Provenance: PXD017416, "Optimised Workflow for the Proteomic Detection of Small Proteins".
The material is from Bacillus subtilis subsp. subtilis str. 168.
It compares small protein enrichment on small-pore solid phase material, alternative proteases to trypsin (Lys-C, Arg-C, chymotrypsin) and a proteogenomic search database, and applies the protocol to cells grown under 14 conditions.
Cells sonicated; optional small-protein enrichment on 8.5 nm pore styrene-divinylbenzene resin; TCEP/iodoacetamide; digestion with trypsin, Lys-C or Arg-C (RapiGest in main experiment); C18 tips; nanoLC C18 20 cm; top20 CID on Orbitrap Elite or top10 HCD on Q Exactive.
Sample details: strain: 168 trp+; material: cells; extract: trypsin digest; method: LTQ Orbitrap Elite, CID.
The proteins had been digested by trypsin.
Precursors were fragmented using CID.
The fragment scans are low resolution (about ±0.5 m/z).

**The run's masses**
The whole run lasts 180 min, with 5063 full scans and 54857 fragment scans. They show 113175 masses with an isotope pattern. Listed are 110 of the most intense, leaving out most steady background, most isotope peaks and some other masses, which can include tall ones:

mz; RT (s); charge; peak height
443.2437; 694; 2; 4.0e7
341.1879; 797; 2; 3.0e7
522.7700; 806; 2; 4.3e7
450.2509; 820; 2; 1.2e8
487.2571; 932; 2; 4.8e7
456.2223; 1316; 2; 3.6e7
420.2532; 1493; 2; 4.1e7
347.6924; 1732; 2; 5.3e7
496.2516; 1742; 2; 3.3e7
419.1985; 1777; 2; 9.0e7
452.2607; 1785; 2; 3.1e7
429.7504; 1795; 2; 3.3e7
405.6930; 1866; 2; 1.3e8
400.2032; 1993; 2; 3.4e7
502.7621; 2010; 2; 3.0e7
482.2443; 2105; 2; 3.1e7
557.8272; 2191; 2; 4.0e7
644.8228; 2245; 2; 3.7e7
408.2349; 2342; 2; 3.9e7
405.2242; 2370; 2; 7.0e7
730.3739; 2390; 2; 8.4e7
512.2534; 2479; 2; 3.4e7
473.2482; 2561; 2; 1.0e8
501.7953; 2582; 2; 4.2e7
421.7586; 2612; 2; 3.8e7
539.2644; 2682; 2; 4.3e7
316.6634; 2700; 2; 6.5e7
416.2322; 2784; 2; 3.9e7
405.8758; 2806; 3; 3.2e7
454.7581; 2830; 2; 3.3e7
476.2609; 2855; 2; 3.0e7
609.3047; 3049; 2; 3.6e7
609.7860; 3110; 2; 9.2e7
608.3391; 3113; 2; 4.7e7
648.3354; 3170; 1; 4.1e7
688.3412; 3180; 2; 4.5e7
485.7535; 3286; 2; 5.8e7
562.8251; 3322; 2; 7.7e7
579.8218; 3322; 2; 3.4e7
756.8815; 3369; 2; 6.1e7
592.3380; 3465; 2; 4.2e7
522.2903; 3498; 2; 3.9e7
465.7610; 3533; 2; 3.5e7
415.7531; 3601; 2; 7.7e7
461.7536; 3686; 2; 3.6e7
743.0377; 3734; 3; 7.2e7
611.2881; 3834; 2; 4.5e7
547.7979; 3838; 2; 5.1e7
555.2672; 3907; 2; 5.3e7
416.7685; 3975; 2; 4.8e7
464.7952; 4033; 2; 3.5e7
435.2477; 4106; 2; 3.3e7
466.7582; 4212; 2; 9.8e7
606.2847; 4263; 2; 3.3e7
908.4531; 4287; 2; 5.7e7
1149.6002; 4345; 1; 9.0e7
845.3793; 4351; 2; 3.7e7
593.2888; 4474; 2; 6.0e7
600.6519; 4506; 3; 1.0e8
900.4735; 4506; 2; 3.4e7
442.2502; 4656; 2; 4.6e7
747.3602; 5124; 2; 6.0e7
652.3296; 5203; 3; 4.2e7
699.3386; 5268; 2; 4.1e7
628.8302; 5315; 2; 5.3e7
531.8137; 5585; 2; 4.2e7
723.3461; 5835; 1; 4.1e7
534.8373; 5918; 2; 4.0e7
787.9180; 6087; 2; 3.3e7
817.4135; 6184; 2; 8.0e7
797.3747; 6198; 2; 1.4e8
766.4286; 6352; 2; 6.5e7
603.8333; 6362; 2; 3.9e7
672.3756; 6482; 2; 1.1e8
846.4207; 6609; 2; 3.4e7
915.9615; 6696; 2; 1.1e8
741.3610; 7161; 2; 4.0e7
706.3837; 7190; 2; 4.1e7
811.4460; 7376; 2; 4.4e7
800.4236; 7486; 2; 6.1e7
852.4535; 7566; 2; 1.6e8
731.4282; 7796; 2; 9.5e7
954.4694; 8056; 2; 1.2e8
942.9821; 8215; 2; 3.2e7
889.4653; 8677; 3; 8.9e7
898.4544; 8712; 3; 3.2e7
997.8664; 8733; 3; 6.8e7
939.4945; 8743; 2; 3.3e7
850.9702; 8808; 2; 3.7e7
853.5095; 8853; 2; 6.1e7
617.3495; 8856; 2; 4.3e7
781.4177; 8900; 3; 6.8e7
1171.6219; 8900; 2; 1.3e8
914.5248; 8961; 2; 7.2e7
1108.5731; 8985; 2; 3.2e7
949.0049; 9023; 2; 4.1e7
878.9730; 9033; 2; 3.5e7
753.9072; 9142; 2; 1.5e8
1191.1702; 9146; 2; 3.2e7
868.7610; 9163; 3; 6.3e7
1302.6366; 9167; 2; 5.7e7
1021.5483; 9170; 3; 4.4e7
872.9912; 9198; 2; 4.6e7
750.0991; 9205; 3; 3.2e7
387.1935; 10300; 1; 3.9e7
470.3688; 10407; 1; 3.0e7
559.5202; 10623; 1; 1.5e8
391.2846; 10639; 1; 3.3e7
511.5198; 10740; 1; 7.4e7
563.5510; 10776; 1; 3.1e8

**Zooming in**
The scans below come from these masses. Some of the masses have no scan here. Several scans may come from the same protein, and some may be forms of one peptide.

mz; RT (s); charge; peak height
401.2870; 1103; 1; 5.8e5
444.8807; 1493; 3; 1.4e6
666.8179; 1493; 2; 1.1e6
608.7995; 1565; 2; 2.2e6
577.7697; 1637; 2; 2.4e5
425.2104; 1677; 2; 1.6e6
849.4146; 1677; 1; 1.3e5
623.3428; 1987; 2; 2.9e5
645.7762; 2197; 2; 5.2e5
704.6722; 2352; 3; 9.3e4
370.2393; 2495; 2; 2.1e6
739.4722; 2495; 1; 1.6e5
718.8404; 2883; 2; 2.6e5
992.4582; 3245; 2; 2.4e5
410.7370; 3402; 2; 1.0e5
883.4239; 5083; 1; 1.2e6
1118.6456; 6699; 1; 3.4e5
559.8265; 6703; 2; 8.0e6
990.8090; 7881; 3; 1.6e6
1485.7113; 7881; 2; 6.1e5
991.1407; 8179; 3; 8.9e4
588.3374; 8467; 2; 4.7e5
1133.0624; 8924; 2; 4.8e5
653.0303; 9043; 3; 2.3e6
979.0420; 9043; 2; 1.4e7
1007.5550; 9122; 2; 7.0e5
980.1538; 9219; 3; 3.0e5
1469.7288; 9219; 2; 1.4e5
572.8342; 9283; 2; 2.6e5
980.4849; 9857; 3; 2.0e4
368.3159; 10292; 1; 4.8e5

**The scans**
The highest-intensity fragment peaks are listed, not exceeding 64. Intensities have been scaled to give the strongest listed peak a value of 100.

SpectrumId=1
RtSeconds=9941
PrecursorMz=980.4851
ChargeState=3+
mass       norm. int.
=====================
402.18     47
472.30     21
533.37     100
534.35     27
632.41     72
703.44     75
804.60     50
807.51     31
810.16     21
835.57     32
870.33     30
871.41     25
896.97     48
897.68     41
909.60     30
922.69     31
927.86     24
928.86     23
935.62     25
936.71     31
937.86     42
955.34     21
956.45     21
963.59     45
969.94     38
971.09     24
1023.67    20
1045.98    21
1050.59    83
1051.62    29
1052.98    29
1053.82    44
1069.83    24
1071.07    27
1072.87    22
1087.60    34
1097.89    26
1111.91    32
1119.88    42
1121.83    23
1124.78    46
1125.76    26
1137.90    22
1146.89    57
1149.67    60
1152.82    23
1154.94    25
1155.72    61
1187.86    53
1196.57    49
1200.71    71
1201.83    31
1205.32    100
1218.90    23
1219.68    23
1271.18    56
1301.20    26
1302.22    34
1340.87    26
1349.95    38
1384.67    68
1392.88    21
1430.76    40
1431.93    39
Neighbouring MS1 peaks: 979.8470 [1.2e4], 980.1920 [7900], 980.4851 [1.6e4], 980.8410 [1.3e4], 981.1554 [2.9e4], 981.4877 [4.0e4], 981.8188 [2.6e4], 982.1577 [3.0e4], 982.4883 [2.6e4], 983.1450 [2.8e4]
Identified fragments: none made
Top hit: no reliable match

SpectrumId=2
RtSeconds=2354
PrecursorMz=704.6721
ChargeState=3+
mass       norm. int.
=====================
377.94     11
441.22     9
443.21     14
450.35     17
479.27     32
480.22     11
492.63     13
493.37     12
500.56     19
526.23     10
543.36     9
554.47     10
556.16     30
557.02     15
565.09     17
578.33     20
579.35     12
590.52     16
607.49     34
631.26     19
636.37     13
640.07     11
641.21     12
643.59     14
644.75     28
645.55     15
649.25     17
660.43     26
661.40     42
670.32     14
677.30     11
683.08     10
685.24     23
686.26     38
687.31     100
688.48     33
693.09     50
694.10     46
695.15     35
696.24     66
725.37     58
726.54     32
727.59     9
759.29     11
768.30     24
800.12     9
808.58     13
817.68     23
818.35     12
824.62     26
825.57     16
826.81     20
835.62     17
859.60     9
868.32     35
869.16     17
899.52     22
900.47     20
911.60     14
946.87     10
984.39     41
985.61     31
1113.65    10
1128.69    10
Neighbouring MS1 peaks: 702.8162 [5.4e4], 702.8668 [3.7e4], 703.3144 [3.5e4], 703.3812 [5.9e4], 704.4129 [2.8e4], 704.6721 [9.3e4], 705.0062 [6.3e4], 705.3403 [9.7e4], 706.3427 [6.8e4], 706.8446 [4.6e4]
Identified fragments:
* 479.27 = y5
* 578.33 = y6 +V
* 725.37 = y7 +F
* 824.62 = y8 +V
* 984.39 = y9 +C(cam)
* 607.49 = y11++ +TQ
* 686.26 = y13++ +SA
* 835.62 = y16++ +PNS
* 443.21 = b4
* 899.52 = b9
* 450.35 = b9++
* 1128.69 = b11 +TQ
* 565.09 = b11++
* 644.75 = b12++ +C(cam)
* 817.68 = b15++ +VFV
* 868.32 = b16++ +T
* 911.60 = b17++ +S
* 480.22 = y5 iso1
* 726.54 = y7 iso1
* 825.57 = y8 iso1
Top hit: KNAEPNSSATQC(cam)VFVTSSGK - 0.99

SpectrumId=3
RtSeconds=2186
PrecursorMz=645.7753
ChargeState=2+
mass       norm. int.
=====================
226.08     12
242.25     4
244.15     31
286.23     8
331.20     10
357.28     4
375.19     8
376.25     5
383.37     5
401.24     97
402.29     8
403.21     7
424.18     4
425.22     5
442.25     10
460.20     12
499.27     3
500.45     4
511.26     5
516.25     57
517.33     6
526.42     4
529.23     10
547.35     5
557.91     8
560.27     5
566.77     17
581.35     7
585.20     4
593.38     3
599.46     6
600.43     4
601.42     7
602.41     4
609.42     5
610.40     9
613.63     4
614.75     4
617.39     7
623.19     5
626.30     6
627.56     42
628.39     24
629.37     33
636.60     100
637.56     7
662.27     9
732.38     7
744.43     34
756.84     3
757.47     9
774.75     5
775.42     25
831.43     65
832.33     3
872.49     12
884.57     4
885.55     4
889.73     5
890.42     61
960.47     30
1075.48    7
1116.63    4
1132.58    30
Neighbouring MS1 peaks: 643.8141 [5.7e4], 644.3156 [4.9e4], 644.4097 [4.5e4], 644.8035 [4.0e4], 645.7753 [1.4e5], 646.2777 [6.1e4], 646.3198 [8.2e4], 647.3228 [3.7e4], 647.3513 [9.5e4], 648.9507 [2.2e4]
Identified fragments:
* 401.24 = y3 +PER
* 516.25 = y4 +D
* 629.37 = y5 +L
* 744.43 = y6 +D
* 831.43 = y7 +S
* 960.47 = y8 +E
* 1075.48 = y9 +D
* 1132.58 = y10 +G
* 566.77 = y10++
* 331.20 = b4
* 460.20 = b5 +E
* 547.35 = b6 +S
* 662.27 = b7 +D
* 775.42 = b8 +L
* 890.42 = b9 +D
* 286.23 = y2-H2O
* 499.27 = y4-NH3
* 557.91 = y10-H2O++
* 442.25 = b5-H2O
* 529.23 = b6-H2O
* 757.47 = b8-H2O
* 872.49 = b9-H2O
* 636.60 = p-H2O++
* 402.29 = y3 iso1
* 517.33 = y4 iso1
* 832.33 = y7 iso1
Top hit: SAGDESDLDPER - 0.99

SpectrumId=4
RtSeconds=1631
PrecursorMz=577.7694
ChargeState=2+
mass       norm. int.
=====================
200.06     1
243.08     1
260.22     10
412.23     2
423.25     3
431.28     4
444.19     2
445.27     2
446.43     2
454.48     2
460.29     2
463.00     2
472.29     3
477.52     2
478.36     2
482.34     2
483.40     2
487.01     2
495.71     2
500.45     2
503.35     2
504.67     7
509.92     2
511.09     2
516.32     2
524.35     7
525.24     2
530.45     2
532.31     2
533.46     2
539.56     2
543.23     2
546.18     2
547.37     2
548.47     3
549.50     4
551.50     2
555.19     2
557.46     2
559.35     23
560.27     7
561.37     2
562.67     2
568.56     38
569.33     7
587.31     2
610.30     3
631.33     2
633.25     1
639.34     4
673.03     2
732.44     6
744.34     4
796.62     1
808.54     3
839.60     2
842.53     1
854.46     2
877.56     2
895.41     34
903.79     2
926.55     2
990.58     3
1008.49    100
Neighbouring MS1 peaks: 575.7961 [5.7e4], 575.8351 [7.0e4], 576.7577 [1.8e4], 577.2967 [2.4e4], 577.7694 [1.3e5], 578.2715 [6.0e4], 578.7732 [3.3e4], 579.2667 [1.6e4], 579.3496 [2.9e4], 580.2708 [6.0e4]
Identified fragments:
* 260.22 = y2 +LQ
* 423.25 = y3 +Y
* 524.35 = y4 +T
* 639.34 = y5 +D
* 516.32 = b5
* 631.33 = b6 +D
* 732.44 = b7 +T
* 895.41 = b8 +Y
* 1008.49 = b9 +L
* 990.58 = b9-H2O
* 568.56 = p-H2O++
* 525.24 = y4 iso1
Top hit: KGDSQDTYLQ - 0.99

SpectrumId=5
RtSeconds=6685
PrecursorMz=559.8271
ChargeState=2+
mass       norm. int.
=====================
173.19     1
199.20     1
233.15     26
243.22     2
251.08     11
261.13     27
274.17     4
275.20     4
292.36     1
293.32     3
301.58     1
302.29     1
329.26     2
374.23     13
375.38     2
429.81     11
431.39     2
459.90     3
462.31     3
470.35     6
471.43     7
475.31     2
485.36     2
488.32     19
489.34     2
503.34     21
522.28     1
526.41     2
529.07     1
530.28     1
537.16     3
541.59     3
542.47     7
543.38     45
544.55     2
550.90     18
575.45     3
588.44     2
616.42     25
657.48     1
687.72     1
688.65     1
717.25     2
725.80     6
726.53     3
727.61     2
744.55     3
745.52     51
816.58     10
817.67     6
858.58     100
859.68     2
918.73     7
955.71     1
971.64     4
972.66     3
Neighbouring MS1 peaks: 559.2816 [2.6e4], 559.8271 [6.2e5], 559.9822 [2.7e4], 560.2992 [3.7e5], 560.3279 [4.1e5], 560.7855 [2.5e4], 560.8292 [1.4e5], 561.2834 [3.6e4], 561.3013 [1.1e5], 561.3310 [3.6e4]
Identified fragments:
* 745.52 = y6
* 858.58 = y7 +I
* 429.81 = y7++
* 971.64 = y8 +L
* 261.13 = b2 +FL
* 233.15 = a2
* 475.31 = a4
* 374.23 = y3 or b3
* 503.34 = y4 or b4
* 616.42 = y5 or b5
* 550.90 = p-H2O++
* 859.68 = y7 iso1
Top hit: FLIELENLK - 0.99

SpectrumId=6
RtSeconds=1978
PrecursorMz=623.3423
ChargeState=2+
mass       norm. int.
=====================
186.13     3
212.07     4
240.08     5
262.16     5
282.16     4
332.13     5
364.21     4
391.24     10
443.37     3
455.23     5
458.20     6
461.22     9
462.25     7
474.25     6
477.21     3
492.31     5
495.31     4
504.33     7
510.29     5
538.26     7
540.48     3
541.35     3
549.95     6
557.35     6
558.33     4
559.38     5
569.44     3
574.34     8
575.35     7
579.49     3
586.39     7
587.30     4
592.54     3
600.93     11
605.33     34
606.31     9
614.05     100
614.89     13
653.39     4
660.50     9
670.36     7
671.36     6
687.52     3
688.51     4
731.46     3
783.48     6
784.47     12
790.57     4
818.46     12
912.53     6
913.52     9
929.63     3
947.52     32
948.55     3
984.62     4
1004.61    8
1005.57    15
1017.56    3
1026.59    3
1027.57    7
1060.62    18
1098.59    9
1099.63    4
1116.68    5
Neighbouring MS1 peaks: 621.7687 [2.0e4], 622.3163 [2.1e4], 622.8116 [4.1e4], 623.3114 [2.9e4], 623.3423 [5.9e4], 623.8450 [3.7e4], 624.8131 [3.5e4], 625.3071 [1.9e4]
Identified fragments:
* 262.16 = y2 +SR
* 391.24 = y3 +E
* 504.33 = y4 +I
* 660.50 = y6 +GV
* 731.46 = y7 +A
* 818.46 = y8 +S
* 947.52 = y9 +E
* 474.25 = y9++
* 1060.62 = y10 +L
* 186.13 = b1 +(cam)-K
* 984.62 = b9
* 282.16 = b2-NH3
* 614.05 = p-H2O++
* 948.55 = y9 iso1
Top hit: (cam)-KLESAGVIESR - 0.85; else anything else - 0.15

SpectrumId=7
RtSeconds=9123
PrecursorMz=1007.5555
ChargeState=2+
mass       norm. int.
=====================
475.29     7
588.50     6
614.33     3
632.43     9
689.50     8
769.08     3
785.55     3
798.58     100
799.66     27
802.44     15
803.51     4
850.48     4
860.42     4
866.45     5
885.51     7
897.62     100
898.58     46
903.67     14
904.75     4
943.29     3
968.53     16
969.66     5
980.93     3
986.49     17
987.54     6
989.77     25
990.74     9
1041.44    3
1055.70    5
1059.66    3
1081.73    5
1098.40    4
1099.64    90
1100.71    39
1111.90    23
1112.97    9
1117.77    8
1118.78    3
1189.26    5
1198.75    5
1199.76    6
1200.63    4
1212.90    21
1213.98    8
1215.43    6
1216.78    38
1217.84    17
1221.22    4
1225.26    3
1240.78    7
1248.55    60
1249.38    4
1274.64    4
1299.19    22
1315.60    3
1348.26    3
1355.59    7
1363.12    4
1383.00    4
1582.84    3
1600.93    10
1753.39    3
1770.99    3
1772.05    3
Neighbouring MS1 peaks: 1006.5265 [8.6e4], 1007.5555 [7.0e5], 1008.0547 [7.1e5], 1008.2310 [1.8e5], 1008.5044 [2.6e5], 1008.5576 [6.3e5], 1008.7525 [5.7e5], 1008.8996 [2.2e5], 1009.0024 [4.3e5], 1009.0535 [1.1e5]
Identified fragments:
* 475.29 = y5
* 588.50 = y6 +I
* 798.58 = y8 +PI
* 897.62 = y9 +V
* 1111.90 = y11 +TI
* 1212.90 = y12 +T
* 1383.00 = y14 +GL
* 632.43 = b5
* 689.50 = b6 +G
* 802.44 = b7 +L
* 903.67 = b8 +T
* 1117.77 = b10 +TI
* 1216.78 = b11 +V
* 614.33 = b5-H2O
* 785.55 = b7-NH3
* 885.51 = b8-H2O
* 986.49 = b9-H2O
* 1099.64 = b10-H2O
* 1198.75 = b11-H2O
* 1199.76 = b11-NH3
* 799.66 = y8 iso1
* 803.51 = b7 iso1
* 898.58 = y9 iso1
* 904.75 = b8 iso1
* 1100.71 = b10-H2O iso1
* 1112.97 = y11 iso1
* 1118.78 = b10 iso1
* 1200.63 = b11-NH3 iso1
* 1213.98 = y12 iso1
* 1217.84 = b11 iso1
Top hit: (cam)-DLFQAGLTTIVPIIGGGER - 0.35; else anything else - 0.65

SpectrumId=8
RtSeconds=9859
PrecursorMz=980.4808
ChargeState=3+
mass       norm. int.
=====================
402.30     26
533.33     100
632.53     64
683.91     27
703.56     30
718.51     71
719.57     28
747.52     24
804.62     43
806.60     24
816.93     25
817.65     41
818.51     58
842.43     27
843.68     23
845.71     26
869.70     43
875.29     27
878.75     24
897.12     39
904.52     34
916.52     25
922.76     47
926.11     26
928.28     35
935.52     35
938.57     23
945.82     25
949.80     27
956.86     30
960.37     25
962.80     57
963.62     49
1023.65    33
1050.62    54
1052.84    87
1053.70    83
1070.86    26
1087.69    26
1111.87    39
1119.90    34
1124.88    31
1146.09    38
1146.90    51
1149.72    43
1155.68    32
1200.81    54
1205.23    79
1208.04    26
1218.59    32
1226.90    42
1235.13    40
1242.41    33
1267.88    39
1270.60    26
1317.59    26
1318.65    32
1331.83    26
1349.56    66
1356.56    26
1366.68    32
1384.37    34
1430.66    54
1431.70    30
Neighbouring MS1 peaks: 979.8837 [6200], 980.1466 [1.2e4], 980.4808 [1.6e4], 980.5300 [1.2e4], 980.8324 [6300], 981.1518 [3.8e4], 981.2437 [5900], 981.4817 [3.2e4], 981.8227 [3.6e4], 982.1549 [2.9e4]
Identified fragments:
* 718.51 = y6
* 817.65 = y7 +V
* 916.52 = y8 +V
* 632.53 = b5
* 747.52 = b6 +N(deam)
* 1318.65 = b11
* 1111.87 = b20++
* 1070.86 = y10-H2O
* 960.37 = b8-NH3
Top hit: LQDQFN(deam)DDDLILAEYGATVVGMEILR - 0.55; else LQDQ(deam)FNDDDLILAEYGATVVGMEILR - 0.15; else LQ(deam)DQFNDDDLILAEYGATVVGMEILR - 0.10; else anything else - 0.20

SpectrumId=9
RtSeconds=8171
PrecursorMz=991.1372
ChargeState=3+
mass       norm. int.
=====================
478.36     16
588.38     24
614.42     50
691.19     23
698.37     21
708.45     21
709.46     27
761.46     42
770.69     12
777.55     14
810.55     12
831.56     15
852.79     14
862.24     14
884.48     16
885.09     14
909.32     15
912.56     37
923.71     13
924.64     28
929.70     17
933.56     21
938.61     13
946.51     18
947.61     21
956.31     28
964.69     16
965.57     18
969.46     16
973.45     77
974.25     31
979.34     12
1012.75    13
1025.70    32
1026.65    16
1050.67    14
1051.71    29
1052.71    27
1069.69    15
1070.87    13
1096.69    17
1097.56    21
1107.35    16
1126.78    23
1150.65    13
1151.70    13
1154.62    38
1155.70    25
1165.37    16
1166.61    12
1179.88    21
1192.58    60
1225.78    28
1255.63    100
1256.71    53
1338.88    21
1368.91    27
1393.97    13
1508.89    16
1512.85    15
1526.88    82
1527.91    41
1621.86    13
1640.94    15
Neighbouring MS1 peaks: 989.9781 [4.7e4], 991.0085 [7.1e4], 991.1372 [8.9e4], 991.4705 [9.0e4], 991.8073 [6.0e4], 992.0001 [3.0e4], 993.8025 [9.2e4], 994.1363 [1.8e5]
Identified fragments:
* 614.42 = y5
* 761.46 = y6 +F
* 933.56 = y8 +TA
* 1096.69 = y9 +Y
* 1225.78 = y10 +E
* 770.69 = y13++ +INS
* 884.48 = y15++ +LD
* 1192.58 = y21++
* 588.38 = b5
* 938.61 = b17++
* 1179.88 = b21++
* 929.70 = b17-H2O++
Top hit: NLFNVPETSSN(deam)LDINSEYTAFPVENR - 0.40; else NLFNVPETSSNLDIN(deam)SEYTAFPVENR - 0.40; else anything else - 0.20

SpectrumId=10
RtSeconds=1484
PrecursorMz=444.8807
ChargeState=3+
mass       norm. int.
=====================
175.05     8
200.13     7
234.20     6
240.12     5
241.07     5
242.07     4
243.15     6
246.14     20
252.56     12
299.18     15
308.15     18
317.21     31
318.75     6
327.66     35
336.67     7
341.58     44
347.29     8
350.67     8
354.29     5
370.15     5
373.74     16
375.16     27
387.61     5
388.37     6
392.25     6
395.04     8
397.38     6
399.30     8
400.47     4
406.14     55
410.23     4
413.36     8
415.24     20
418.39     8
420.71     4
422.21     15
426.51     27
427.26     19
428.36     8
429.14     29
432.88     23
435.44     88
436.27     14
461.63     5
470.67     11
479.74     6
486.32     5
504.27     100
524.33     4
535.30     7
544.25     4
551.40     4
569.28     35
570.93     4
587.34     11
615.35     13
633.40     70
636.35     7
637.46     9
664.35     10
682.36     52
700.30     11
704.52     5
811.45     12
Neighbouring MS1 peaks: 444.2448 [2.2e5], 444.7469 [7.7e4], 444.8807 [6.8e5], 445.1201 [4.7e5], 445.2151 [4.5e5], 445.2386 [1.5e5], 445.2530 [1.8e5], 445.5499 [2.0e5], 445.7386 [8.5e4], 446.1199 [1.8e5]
Identified fragments:
* 175.05 = y1 +R
* 246.14 = y2 +A
* 375.16 = y3 +E
* 504.27 = y4 +E
* 252.56 = y4++
* 633.40 = y5 +E
* 317.21 = y5++
* 373.74 = y6++ +I
* 587.34 = b5
* 700.30 = b6 +I
* 350.67 = b6++
* 415.24 = b7++ +E
* 479.74 = b8++ +E
* 544.25 = b9++ +E
* 308.15 = y5-H2O++
* 240.12 = b2-H2O
* 569.28 = b5-H2O
* 682.36 = b6-H2O
* 406.14 = b7-H2O++
* 470.67 = b8-H2O++
Top hit: EKAEEIEEEAR - 0.99

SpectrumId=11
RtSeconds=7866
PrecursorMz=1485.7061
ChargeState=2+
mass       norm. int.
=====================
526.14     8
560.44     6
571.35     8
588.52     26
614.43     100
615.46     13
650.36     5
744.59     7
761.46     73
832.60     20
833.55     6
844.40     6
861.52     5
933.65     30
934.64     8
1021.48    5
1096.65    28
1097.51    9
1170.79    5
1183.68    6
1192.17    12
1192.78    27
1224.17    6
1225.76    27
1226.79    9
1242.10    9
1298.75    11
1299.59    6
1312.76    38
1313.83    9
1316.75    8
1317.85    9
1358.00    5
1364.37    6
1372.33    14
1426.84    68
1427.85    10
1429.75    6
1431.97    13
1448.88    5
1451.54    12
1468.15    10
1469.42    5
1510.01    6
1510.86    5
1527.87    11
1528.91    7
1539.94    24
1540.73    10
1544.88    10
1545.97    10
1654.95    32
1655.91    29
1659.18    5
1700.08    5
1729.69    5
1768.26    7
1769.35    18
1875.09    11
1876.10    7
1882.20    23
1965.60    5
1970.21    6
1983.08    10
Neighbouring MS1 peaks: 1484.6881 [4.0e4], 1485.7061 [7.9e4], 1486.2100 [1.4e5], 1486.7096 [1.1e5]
Identified fragments:
* 614.43 = y5
* 761.46 = y6 +F
* 832.60 = y7 +A
* 933.65 = y8 +T
* 1096.65 = y9 +Y
* 1225.76 = y10 +E
* 1312.76 = y11 +S
* 1426.84 = y12 +N
* 1539.94 = y13 +I
* 1654.95 = y14 +D
* 1882.20 = y16 +NL
* 1192.17 = y21++
* 1372.33 = y24++ +FNV
* 588.52 = b5
* 1316.75 = b12
* 1431.97 = b13 +D
* 1544.88 = b14 +I
* 1875.09 = b17 +NSE
* 744.59 = y6-NH3
* 571.35 = b5-NH3
* 1527.87 = b14-NH3
* 560.44 = a5
* 1298.75 = b12-H2O or y23++
* 615.46 = y5 iso1
* 833.55 = y7 iso1
* 934.64 = y8 iso1
* 1097.51 = y9 iso1
* 1226.79 = y10 iso1
* 1313.83 = y11 iso1
* 1427.85 = y12 iso1
* 1528.91 = b14-NH3 iso1
* 1545.97 = b14 iso1
* 1655.91 = y14 iso1
* 1876.10 = b17 iso1
Top hit: NLFNVPETSSNLDINSEYTAFPVENR - 0.99

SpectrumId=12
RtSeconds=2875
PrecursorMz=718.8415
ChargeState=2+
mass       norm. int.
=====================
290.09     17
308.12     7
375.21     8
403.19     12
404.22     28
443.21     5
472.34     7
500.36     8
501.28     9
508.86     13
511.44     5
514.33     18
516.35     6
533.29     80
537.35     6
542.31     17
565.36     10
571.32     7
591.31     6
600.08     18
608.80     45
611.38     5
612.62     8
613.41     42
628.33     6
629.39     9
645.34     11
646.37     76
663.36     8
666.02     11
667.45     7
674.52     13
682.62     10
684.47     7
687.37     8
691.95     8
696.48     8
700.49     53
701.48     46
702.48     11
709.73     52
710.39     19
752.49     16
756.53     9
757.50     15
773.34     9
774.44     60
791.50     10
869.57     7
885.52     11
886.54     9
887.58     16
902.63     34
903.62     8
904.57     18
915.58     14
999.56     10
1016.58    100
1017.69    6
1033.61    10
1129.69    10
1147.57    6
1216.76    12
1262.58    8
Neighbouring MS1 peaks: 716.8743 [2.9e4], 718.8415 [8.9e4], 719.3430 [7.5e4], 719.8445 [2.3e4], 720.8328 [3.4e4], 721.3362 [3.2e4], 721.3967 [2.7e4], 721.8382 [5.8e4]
Identified fragments:
* 404.22 = y3 +NDR
* 533.29 = y4 +E
* 646.37 = y5 +I
* 774.44 = y6 +Q
* 902.63 = y7 +Q
* 1016.58 = y8 +N
* 508.86 = y8++
* 1129.69 = y9 +I
* 565.36 = y9++
* 1216.76 = y10 +S
* 608.80 = y10++
* 308.12 = b3 +GYS
* 663.36 = b6 +INQ
* 791.50 = b7 +Q
* 904.57 = b8 +I
* 1033.61 = b9 +E
* 1147.57 = b10 +N
* 1262.58 = b11 +D
* 516.35 = y4-NH3
* 628.33 = y5-H2O
* 629.39 = y5-NH3
* 757.50 = y6-NH3
* 885.52 = y7-NH3
* 999.56 = y8-NH3
* 403.19 = b4-H2O
* 645.34 = b6-H2O
* 773.34 = b7-H2O
* 887.58 = b8-NH3
* 290.09 = b3-H2O or y2
* 709.73 = p-H2O++
* 903.62 = y7 iso1
* 1017.69 = y8 iso1
Top hit: GYSINQQIENDR - 0.99

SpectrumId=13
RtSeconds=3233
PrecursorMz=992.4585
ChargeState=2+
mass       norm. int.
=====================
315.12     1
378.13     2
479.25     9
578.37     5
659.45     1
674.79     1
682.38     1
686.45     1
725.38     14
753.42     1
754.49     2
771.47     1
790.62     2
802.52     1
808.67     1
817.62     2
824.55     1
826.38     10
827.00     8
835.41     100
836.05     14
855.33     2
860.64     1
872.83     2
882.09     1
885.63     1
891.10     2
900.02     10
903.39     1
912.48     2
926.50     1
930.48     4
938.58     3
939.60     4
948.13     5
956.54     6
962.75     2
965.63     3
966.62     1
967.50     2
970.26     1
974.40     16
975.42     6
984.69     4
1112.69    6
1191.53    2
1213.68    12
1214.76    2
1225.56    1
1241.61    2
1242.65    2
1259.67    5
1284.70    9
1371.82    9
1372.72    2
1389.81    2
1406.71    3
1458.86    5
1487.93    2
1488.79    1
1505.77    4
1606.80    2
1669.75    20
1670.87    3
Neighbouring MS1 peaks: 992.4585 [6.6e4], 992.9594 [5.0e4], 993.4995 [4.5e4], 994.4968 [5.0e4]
Relative to scan 2, the neutral mass is about 128.09 Da lighter. The peaks in common include scan 2's y5, y6, y7, y9 and y16++.
Identified fragments:
* 378.13 = y4
* 479.25 = y5 +T
* 578.37 = y6 +V
* 725.38 = y7 +F
* 984.69 = y9 +C(cam)V
* 1112.69 = y10 +Q
* 1213.68 = y11 +T
* 1284.70 = y12 +A
* 1371.82 = y13 +S
* 1458.86 = y14 +S
* 1669.75 = y16 +PN
* 835.41 = y16++
* 900.02 = y17++ +E
* 1259.67 = b12
* 1406.71 = b13 +F
* 1505.77 = b14 +V
* 826.38 = y16-H2O++
* 1242.65 = b12-NH3
* 1389.81 = b13-NH3
* 1214.76 = y11 iso1
* 1372.72 = y13 iso1
* 1670.87 = y16 iso1
Top hit: NAEPNSSATQC(cam)VFVTSSGK - 0.99

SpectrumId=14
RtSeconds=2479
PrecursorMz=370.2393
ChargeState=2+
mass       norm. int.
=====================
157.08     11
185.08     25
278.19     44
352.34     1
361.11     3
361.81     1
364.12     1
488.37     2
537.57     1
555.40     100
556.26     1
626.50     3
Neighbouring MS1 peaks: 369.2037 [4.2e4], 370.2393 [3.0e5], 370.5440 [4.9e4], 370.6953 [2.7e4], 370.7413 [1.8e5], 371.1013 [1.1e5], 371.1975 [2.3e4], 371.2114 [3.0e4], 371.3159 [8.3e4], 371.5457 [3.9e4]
Identified fragments:
* 555.40 = y5
* 278.19 = y5++
* 626.50 = y6 +A
* 185.08 = b2 +IA
* 157.08 = a2
* 556.26 = y5 iso1
Top hit: IAPPTLK - 0.98

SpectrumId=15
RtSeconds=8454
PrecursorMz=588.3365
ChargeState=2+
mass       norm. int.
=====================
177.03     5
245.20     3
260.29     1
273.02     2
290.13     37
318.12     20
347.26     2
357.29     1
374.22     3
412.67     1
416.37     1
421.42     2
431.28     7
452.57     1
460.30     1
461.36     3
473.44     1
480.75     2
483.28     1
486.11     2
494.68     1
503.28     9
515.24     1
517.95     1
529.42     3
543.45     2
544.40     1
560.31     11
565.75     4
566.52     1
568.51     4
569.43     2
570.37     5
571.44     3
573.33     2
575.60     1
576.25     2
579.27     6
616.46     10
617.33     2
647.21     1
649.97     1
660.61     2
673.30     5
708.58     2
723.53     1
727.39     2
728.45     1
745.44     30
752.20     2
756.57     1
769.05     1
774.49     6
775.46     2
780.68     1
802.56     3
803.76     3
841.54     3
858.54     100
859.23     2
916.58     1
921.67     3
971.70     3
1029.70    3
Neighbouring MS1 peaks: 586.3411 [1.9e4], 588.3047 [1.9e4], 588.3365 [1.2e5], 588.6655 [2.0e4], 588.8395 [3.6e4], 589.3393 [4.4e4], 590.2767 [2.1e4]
Compared with scan 5, the neutral mass is about 57.02 Da heavier. Shared peaks include that scan's y6, y7 and y8. Shifted by that mass: scan 5's b2 to 318.12.
Identified fragments:
* 374.22 = y3 +NLK
* 503.28 = y4 +E
* 616.46 = y5 +L
* 745.44 = y6 +E
* 858.54 = y7 +I
* 971.70 = y8 +L
* 318.12 = b2 +(cam)-FL
* 431.28 = b3 +I
* 560.31 = b4 +E
* 673.30 = b5 +L
* 802.56 = b6 +E
* 1029.70 = b8 +NL
* 841.54 = y7-NH3
* 177.03 = a1
* 290.13 = a2
* 774.49 = a6
* 579.27 = p-H2O++
* 617.33 = y5 iso1
Top hit: (cam)-FLIELENLK - 0.70; else anything else - 0.30

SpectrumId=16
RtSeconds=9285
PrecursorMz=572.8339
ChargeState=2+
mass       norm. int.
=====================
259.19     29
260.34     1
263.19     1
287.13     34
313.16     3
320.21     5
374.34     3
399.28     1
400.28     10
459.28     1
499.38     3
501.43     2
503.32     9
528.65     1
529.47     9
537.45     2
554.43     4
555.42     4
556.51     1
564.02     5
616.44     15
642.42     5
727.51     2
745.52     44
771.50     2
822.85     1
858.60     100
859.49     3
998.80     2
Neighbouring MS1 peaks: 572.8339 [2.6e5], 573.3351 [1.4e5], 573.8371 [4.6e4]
Relative to scan 5, the neutral mass is about 26.01 Da heavier. Shared peaks include scan 5's y6 and y7. Shifted by that mass: scan 5's b2 to 287.13.
Identified fragments:
* 374.34 = y3 +NLK
* 503.32 = y4 +E
* 616.44 = y5 +L
* 745.52 = y6 +E
* 858.60 = y7 +I
* 287.13 = b2 +(+26)-FL
* 400.28 = b3 +I
* 529.47 = b4 +E
* 642.42 = b5 +L
* 771.50 = b6 +E
* 998.80 = b8 +NL
* 727.51 = y6-H2O
* 259.19 = a2
* 564.02 = p-H2O++
* 859.49 = y7 iso1
Top hit: (+26)-FLIELENLK - 0.70; else anything else - 0.30

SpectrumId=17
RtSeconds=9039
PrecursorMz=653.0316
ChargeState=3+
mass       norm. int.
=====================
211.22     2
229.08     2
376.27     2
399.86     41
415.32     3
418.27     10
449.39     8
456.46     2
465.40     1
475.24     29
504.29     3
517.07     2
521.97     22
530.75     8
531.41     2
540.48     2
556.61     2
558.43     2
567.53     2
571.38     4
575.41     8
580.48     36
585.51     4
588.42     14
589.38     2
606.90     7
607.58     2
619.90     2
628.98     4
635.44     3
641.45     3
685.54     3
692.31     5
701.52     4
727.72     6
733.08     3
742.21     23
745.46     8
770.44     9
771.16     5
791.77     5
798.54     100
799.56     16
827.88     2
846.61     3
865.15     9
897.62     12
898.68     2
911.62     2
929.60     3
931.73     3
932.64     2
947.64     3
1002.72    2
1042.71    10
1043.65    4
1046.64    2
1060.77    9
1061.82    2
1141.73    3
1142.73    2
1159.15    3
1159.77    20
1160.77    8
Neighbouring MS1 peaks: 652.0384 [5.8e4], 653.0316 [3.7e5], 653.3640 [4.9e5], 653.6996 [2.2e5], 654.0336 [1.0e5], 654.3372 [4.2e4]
Identified fragments:
* 418.27 = y4
* 475.24 = y5 +G
* 588.42 = y6 +I
* 701.52 = y7 +I
* 798.54 = y8 +P
* 399.86 = y8++
* 897.62 = y9 +V
* 449.39 = y9++
* 606.90 = y12++ +TTI
* 727.72 = y15++ +AGL
* 791.77 = y16++ +Q
* 865.15 = y17++ +F
* 376.27 = b3 +DLF
* 504.29 = b4 +Q
* 575.41 = b5 +A
* 745.46 = b7 +GL
* 846.61 = b8 +T
* 947.64 = b9 +T
* 1060.77 = b10 +I
* 530.75 = b10++
* 1159.77 = b11 +V
* 580.48 = b11++
* 628.98 = b12++ +P
* 685.54 = b13++ +I
* 742.21 = b14++ +I
* 770.44 = b15++ +G
* 558.43 = b5-NH3
* 929.60 = b9-H2O
* 1042.71 = b10-H2O
* 521.97 = b10-H2O++
* 1141.73 = b11-H2O
* 619.90 = b12-H2O++
* 733.08 = b14-H2O++
* 589.38 = y6 iso1
* 799.56 = y8 iso1
* 898.68 = y9 iso1
* 1061.82 = b10 iso1
* 1160.77 = b11 iso1
Top hit: DLFQAGLTTIVPIIGGGER - 0.99

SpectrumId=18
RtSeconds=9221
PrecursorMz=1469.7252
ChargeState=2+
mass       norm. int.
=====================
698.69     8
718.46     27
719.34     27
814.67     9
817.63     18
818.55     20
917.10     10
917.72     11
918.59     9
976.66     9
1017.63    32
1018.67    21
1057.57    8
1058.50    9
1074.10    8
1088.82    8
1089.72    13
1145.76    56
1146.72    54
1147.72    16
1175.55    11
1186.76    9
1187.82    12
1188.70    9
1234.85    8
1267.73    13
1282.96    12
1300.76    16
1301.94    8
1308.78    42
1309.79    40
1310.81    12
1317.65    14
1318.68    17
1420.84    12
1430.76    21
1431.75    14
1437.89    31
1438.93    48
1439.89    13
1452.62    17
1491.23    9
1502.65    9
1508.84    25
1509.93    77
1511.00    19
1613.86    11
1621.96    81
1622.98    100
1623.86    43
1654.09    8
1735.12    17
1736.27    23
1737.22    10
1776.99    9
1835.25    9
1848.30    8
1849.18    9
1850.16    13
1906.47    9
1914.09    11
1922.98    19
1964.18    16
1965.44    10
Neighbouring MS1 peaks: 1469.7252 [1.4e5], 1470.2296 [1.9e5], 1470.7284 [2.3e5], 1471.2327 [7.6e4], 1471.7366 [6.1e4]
Identified fragments:
* 718.46 = y6
* 817.63 = y7 +V
* 1017.63 = y9 +TV
* 1088.82 = y10 +A
* 1145.76 = y11 +G
* 1308.78 = y12 +Y
* 1437.89 = y13 +E
* 1508.84 = y14 +A
* 1621.96 = y15 +L
* 1735.12 = y16 +I
* 1848.30 = y17 +L
* 1317.65 = b11
* 1430.76 = b12 +L
* 1420.84 = y13-NH3
* 1300.76 = b11-NH3
* 1613.86 = b14-NH3
* 1018.67 = y9 iso1
* 1301.94 = b11-NH3 iso1
* 1309.79 = y12 iso1
* 1431.75 = b12 iso1
* 1622.98 = y15 iso1
* 1736.27 = y16 iso1
* 1849.18 = y17 iso1
Top hit: LQDQFNDDDLILAEYGATVVGMEILR - 0.90

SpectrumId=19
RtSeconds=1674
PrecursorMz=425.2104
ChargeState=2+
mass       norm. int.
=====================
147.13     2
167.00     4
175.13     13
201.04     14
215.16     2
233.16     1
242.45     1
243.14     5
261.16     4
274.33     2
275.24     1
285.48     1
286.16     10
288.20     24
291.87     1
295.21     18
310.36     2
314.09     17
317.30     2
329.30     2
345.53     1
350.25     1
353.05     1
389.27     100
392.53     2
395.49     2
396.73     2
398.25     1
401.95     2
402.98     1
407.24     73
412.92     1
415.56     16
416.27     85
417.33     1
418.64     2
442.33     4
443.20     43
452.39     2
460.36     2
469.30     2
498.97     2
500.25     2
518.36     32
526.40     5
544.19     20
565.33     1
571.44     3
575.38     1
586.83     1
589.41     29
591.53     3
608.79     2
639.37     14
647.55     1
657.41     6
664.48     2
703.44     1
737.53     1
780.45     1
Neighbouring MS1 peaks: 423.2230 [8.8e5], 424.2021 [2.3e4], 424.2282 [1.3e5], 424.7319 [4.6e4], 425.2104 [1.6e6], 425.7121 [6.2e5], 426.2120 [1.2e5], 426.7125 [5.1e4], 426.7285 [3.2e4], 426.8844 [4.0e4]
Identified fragments:
* 175.13 = y1 +R
* 288.20 = y2 +L
* 389.27 = y3 +T
* 518.36 = y4 +E
* 589.41 = y5 +A
* 295.21 = y5++
* 261.16 = b2 +EM
* 500.25 = y4-H2O
* 571.44 = y5-H2O
* 286.16 = y5-H2O++
* 243.14 = b2-H2O
* 314.09 = b3-H2O
* 443.20 = b4-H2O
* 544.19 = b5-H2O
* 657.41 = b6-H2O
* 416.27 = p-H2O++
Top hit: EMAETLR - 0.99

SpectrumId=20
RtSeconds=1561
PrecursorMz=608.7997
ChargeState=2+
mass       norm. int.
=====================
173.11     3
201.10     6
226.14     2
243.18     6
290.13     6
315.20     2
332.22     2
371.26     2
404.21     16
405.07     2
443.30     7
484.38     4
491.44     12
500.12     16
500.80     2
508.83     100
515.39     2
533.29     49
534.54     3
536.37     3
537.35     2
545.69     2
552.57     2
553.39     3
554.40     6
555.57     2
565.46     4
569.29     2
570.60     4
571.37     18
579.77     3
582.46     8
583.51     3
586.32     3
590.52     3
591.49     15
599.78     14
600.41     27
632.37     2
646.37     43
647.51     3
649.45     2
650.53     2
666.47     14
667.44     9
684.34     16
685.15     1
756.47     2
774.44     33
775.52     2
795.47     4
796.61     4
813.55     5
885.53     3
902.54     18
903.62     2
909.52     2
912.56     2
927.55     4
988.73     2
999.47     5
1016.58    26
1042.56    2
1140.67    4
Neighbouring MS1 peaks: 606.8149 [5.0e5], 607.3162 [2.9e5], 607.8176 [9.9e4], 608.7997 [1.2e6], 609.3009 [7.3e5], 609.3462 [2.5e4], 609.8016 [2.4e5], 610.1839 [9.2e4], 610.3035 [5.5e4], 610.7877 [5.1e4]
Relative to scan 12, the neutral mass is about 220.08 Da lighter. Recurring here: scan 12's y3, y4, y5, y6, y7, y8, y8++ and y9++. Moved by the same mass: that scan's b6 to 443.30 (b4 here), b7 to 571.37 (b5 here), b8 to 684.34 (b6 here), b9 to 813.55 (b7 here), b10 to 927.55 (b8 here).
Identified fragments:
* 290.13 = y2 +DR
* 404.21 = y3 +N
* 533.29 = y4 +E
* 646.37 = y5 +I
* 774.44 = y6 +Q
* 902.54 = y7 +Q
* 1016.58 = y8 +N
* 508.83 = y8++
* 565.46 = y9++ +I
* 201.10 = b2 +SI
* 315.20 = b3 +N
* 443.30 = b4 +Q
* 571.37 = b5 +Q
* 684.34 = b6 +I
* 813.55 = b7 +E
* 927.55 = b8 +N
* 1042.56 = b9 +D
* 756.47 = y6-H2O
* 885.53 = y7-NH3
* 999.47 = y8-NH3
* 553.39 = b5-H2O
* 554.40 = b5-NH3
* 666.47 = b6-H2O
* 795.47 = b7-H2O
* 909.52 = b8-H2O
* 173.11 = a2
* 599.78 = p-H2O++
* 405.07 = y3 iso1
* 555.57 = b5-NH3 iso1
* 647.51 = y5 iso1
* 685.15 = b6 iso1
* 775.52 = y6 iso1
* 903.62 = y7 iso1
Top hit: SINQQIENDR - 0.99

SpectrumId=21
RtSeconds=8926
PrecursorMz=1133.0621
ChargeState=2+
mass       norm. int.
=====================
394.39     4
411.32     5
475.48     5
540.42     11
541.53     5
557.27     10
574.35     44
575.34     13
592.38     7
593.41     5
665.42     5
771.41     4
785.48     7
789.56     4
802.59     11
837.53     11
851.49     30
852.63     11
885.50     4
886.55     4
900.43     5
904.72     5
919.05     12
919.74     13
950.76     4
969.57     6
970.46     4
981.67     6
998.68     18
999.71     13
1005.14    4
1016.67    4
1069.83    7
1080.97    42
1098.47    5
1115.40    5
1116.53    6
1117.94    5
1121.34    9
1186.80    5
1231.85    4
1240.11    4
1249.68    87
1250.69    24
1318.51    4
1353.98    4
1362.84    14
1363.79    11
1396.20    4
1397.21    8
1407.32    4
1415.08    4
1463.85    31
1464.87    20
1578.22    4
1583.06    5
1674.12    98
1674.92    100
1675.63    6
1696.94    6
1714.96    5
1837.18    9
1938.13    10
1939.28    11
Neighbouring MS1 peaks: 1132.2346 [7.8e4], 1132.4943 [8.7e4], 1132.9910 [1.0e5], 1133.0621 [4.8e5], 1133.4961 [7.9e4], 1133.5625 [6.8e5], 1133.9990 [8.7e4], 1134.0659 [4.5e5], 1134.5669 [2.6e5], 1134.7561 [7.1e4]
Identified fragments:
* 665.42 = y5
* 851.49 = y6 +W
* 950.76 = y7 +V
* 1249.68 = y10 +DPS
* 1362.84 = y11 +I
* 1463.85 = y12 +T
* 1674.12 = y14 +PI
* 837.53 = y14++
* 1837.18 = y15 +Y
* 919.05 = y15++
* 1938.13 = y16 +T
* 969.57 = y16++
* 592.38 = b5
* 802.59 = b7 +PI
* 1016.67 = b9 +TI
* 1231.85 = y10-H2O
* 411.32 = b4-H2O
* 574.35 = b5-H2O
* 785.48 = b7-NH3
* 885.50 = b8-H2O
* 886.55 = b8-NH3
* 998.68 = b9-H2O
* 1583.06 = b14-H2O
* 1696.94 = b15-NH3
* 852.63 = y6 iso1
* 1250.69 = y10 iso1
* 1363.79 = y11 iso1
* 1464.87 = y12 iso1
* 1674.92 = y14 iso1
* 1939.28 = y16 iso1
Top hit: (cam)-GNVTYPITIDPSVWIFDDR - 0.60; else anything else - 0.40

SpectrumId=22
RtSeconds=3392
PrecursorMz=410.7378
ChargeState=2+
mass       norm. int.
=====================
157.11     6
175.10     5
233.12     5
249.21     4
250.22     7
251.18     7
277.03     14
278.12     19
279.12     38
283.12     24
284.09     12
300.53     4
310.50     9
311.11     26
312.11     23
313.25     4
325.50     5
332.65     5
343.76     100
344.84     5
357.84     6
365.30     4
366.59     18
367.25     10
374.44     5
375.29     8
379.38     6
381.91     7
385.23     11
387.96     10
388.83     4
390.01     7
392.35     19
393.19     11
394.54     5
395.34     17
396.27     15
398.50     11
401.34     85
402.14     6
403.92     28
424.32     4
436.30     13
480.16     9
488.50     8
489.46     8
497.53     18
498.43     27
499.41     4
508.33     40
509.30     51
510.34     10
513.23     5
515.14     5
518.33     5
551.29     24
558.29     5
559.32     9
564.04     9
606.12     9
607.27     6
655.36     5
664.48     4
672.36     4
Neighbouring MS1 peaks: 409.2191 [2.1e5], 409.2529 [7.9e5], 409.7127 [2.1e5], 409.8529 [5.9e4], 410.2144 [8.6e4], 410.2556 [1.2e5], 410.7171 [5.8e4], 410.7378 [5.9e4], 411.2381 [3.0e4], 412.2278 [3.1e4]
Identified fragments:
* 175.10 = y1 +R
* 436.30 = y3 +NF
* 385.23 = b4
* 157.11 = y1-H2O
* 367.25 = b4-H2O
* 401.34 = p-H2O++
Top hit: IGLTNFR - 0.50; else anything else - 0.50

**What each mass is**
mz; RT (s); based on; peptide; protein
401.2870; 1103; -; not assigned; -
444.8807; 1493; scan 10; EKAEEIEEEAR; codY
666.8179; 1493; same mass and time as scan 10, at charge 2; EKAEEIEEEAR; codY
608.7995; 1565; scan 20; SINQQIENDR; codY
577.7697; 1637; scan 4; KGDSQDTYLQ; ylaL
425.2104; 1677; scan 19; EMAETLR; codY
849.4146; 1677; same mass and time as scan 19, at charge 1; EMAETLR; codY
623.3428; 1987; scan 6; (cam)-KLESAGVIESR; codY
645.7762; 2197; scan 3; SAGDESDLDPER; ylaL
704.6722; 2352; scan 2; KNAEPNSSATQC(cam)VFVTSSGK; ylaL
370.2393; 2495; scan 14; IAPPTLK; ylaL
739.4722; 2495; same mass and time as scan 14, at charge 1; IAPPTLK; ylaL
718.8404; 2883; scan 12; GYSINQQIENDR; codY
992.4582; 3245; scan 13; NAEPNSSATQC(cam)VFVTSSGK; ylaL
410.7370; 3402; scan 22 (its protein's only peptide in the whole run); IGLTNFR (only a guess); yclH, if the peptide is right (rests on one peptide)
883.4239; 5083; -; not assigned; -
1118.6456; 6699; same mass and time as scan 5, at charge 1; FLIELENLK; codY
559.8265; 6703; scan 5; FLIELENLK; codY
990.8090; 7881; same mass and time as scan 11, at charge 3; NLFNVPETSSNLDINSEYTAFPVENR; codY
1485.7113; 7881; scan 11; NLFNVPETSSNLDINSEYTAFPVENR; codY
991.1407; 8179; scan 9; NLFNVPETSSN(deam)LDINSEYTAFPVENR (site uncertain); codY
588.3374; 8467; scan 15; (cam)-FLIELENLK (uncertain); codY, if the peptide is right
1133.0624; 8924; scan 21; (cam)-GNVTYPITIDPSVWIFDDR (uncertain); ylaL, if the peptide is right
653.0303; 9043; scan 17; DLFQAGLTTIVPIIGGGER; codY
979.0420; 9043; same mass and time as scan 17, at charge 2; DLFQAGLTTIVPIIGGGER; codY
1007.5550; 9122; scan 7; (cam)-DLFQAGLTTIVPIIGGGER (only a guess); codY, if the peptide is right
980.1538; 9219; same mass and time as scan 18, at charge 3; LQDQFNDDDLILAEYGATVVGMEILR; codY
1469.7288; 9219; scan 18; LQDQFNDDDLILAEYGATVVGMEILR; codY
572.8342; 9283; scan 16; (+26)-FLIELENLK (uncertain); codY, if the peptide is right
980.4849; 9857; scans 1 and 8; LQDQFN(deam)DDDLILAEYGATVVGMEILR (uncertain); codY, if the peptide is right
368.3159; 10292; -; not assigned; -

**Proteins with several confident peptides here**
- Scans 2, 3, 4, 13 and 14: 5 peptides of Uncharacterized protein YlaL (ylaL, O07636). These scans cover residues 33-54, 61-67 and 91-110 of its 161 residues. Scan 21 may belong here too.
- Scans 5, 6, 9, 10, 11, 12, 17, 18, 19 and 20: 9 peptides of Global transcriptional regulator CodY (codY, P39779). These scans cover residues 26-32, 50-61, 78-122, 131-167, 223-233 and 249-257 of its 259 residues. Scans 7, 8, 15 and 16 may belong here too.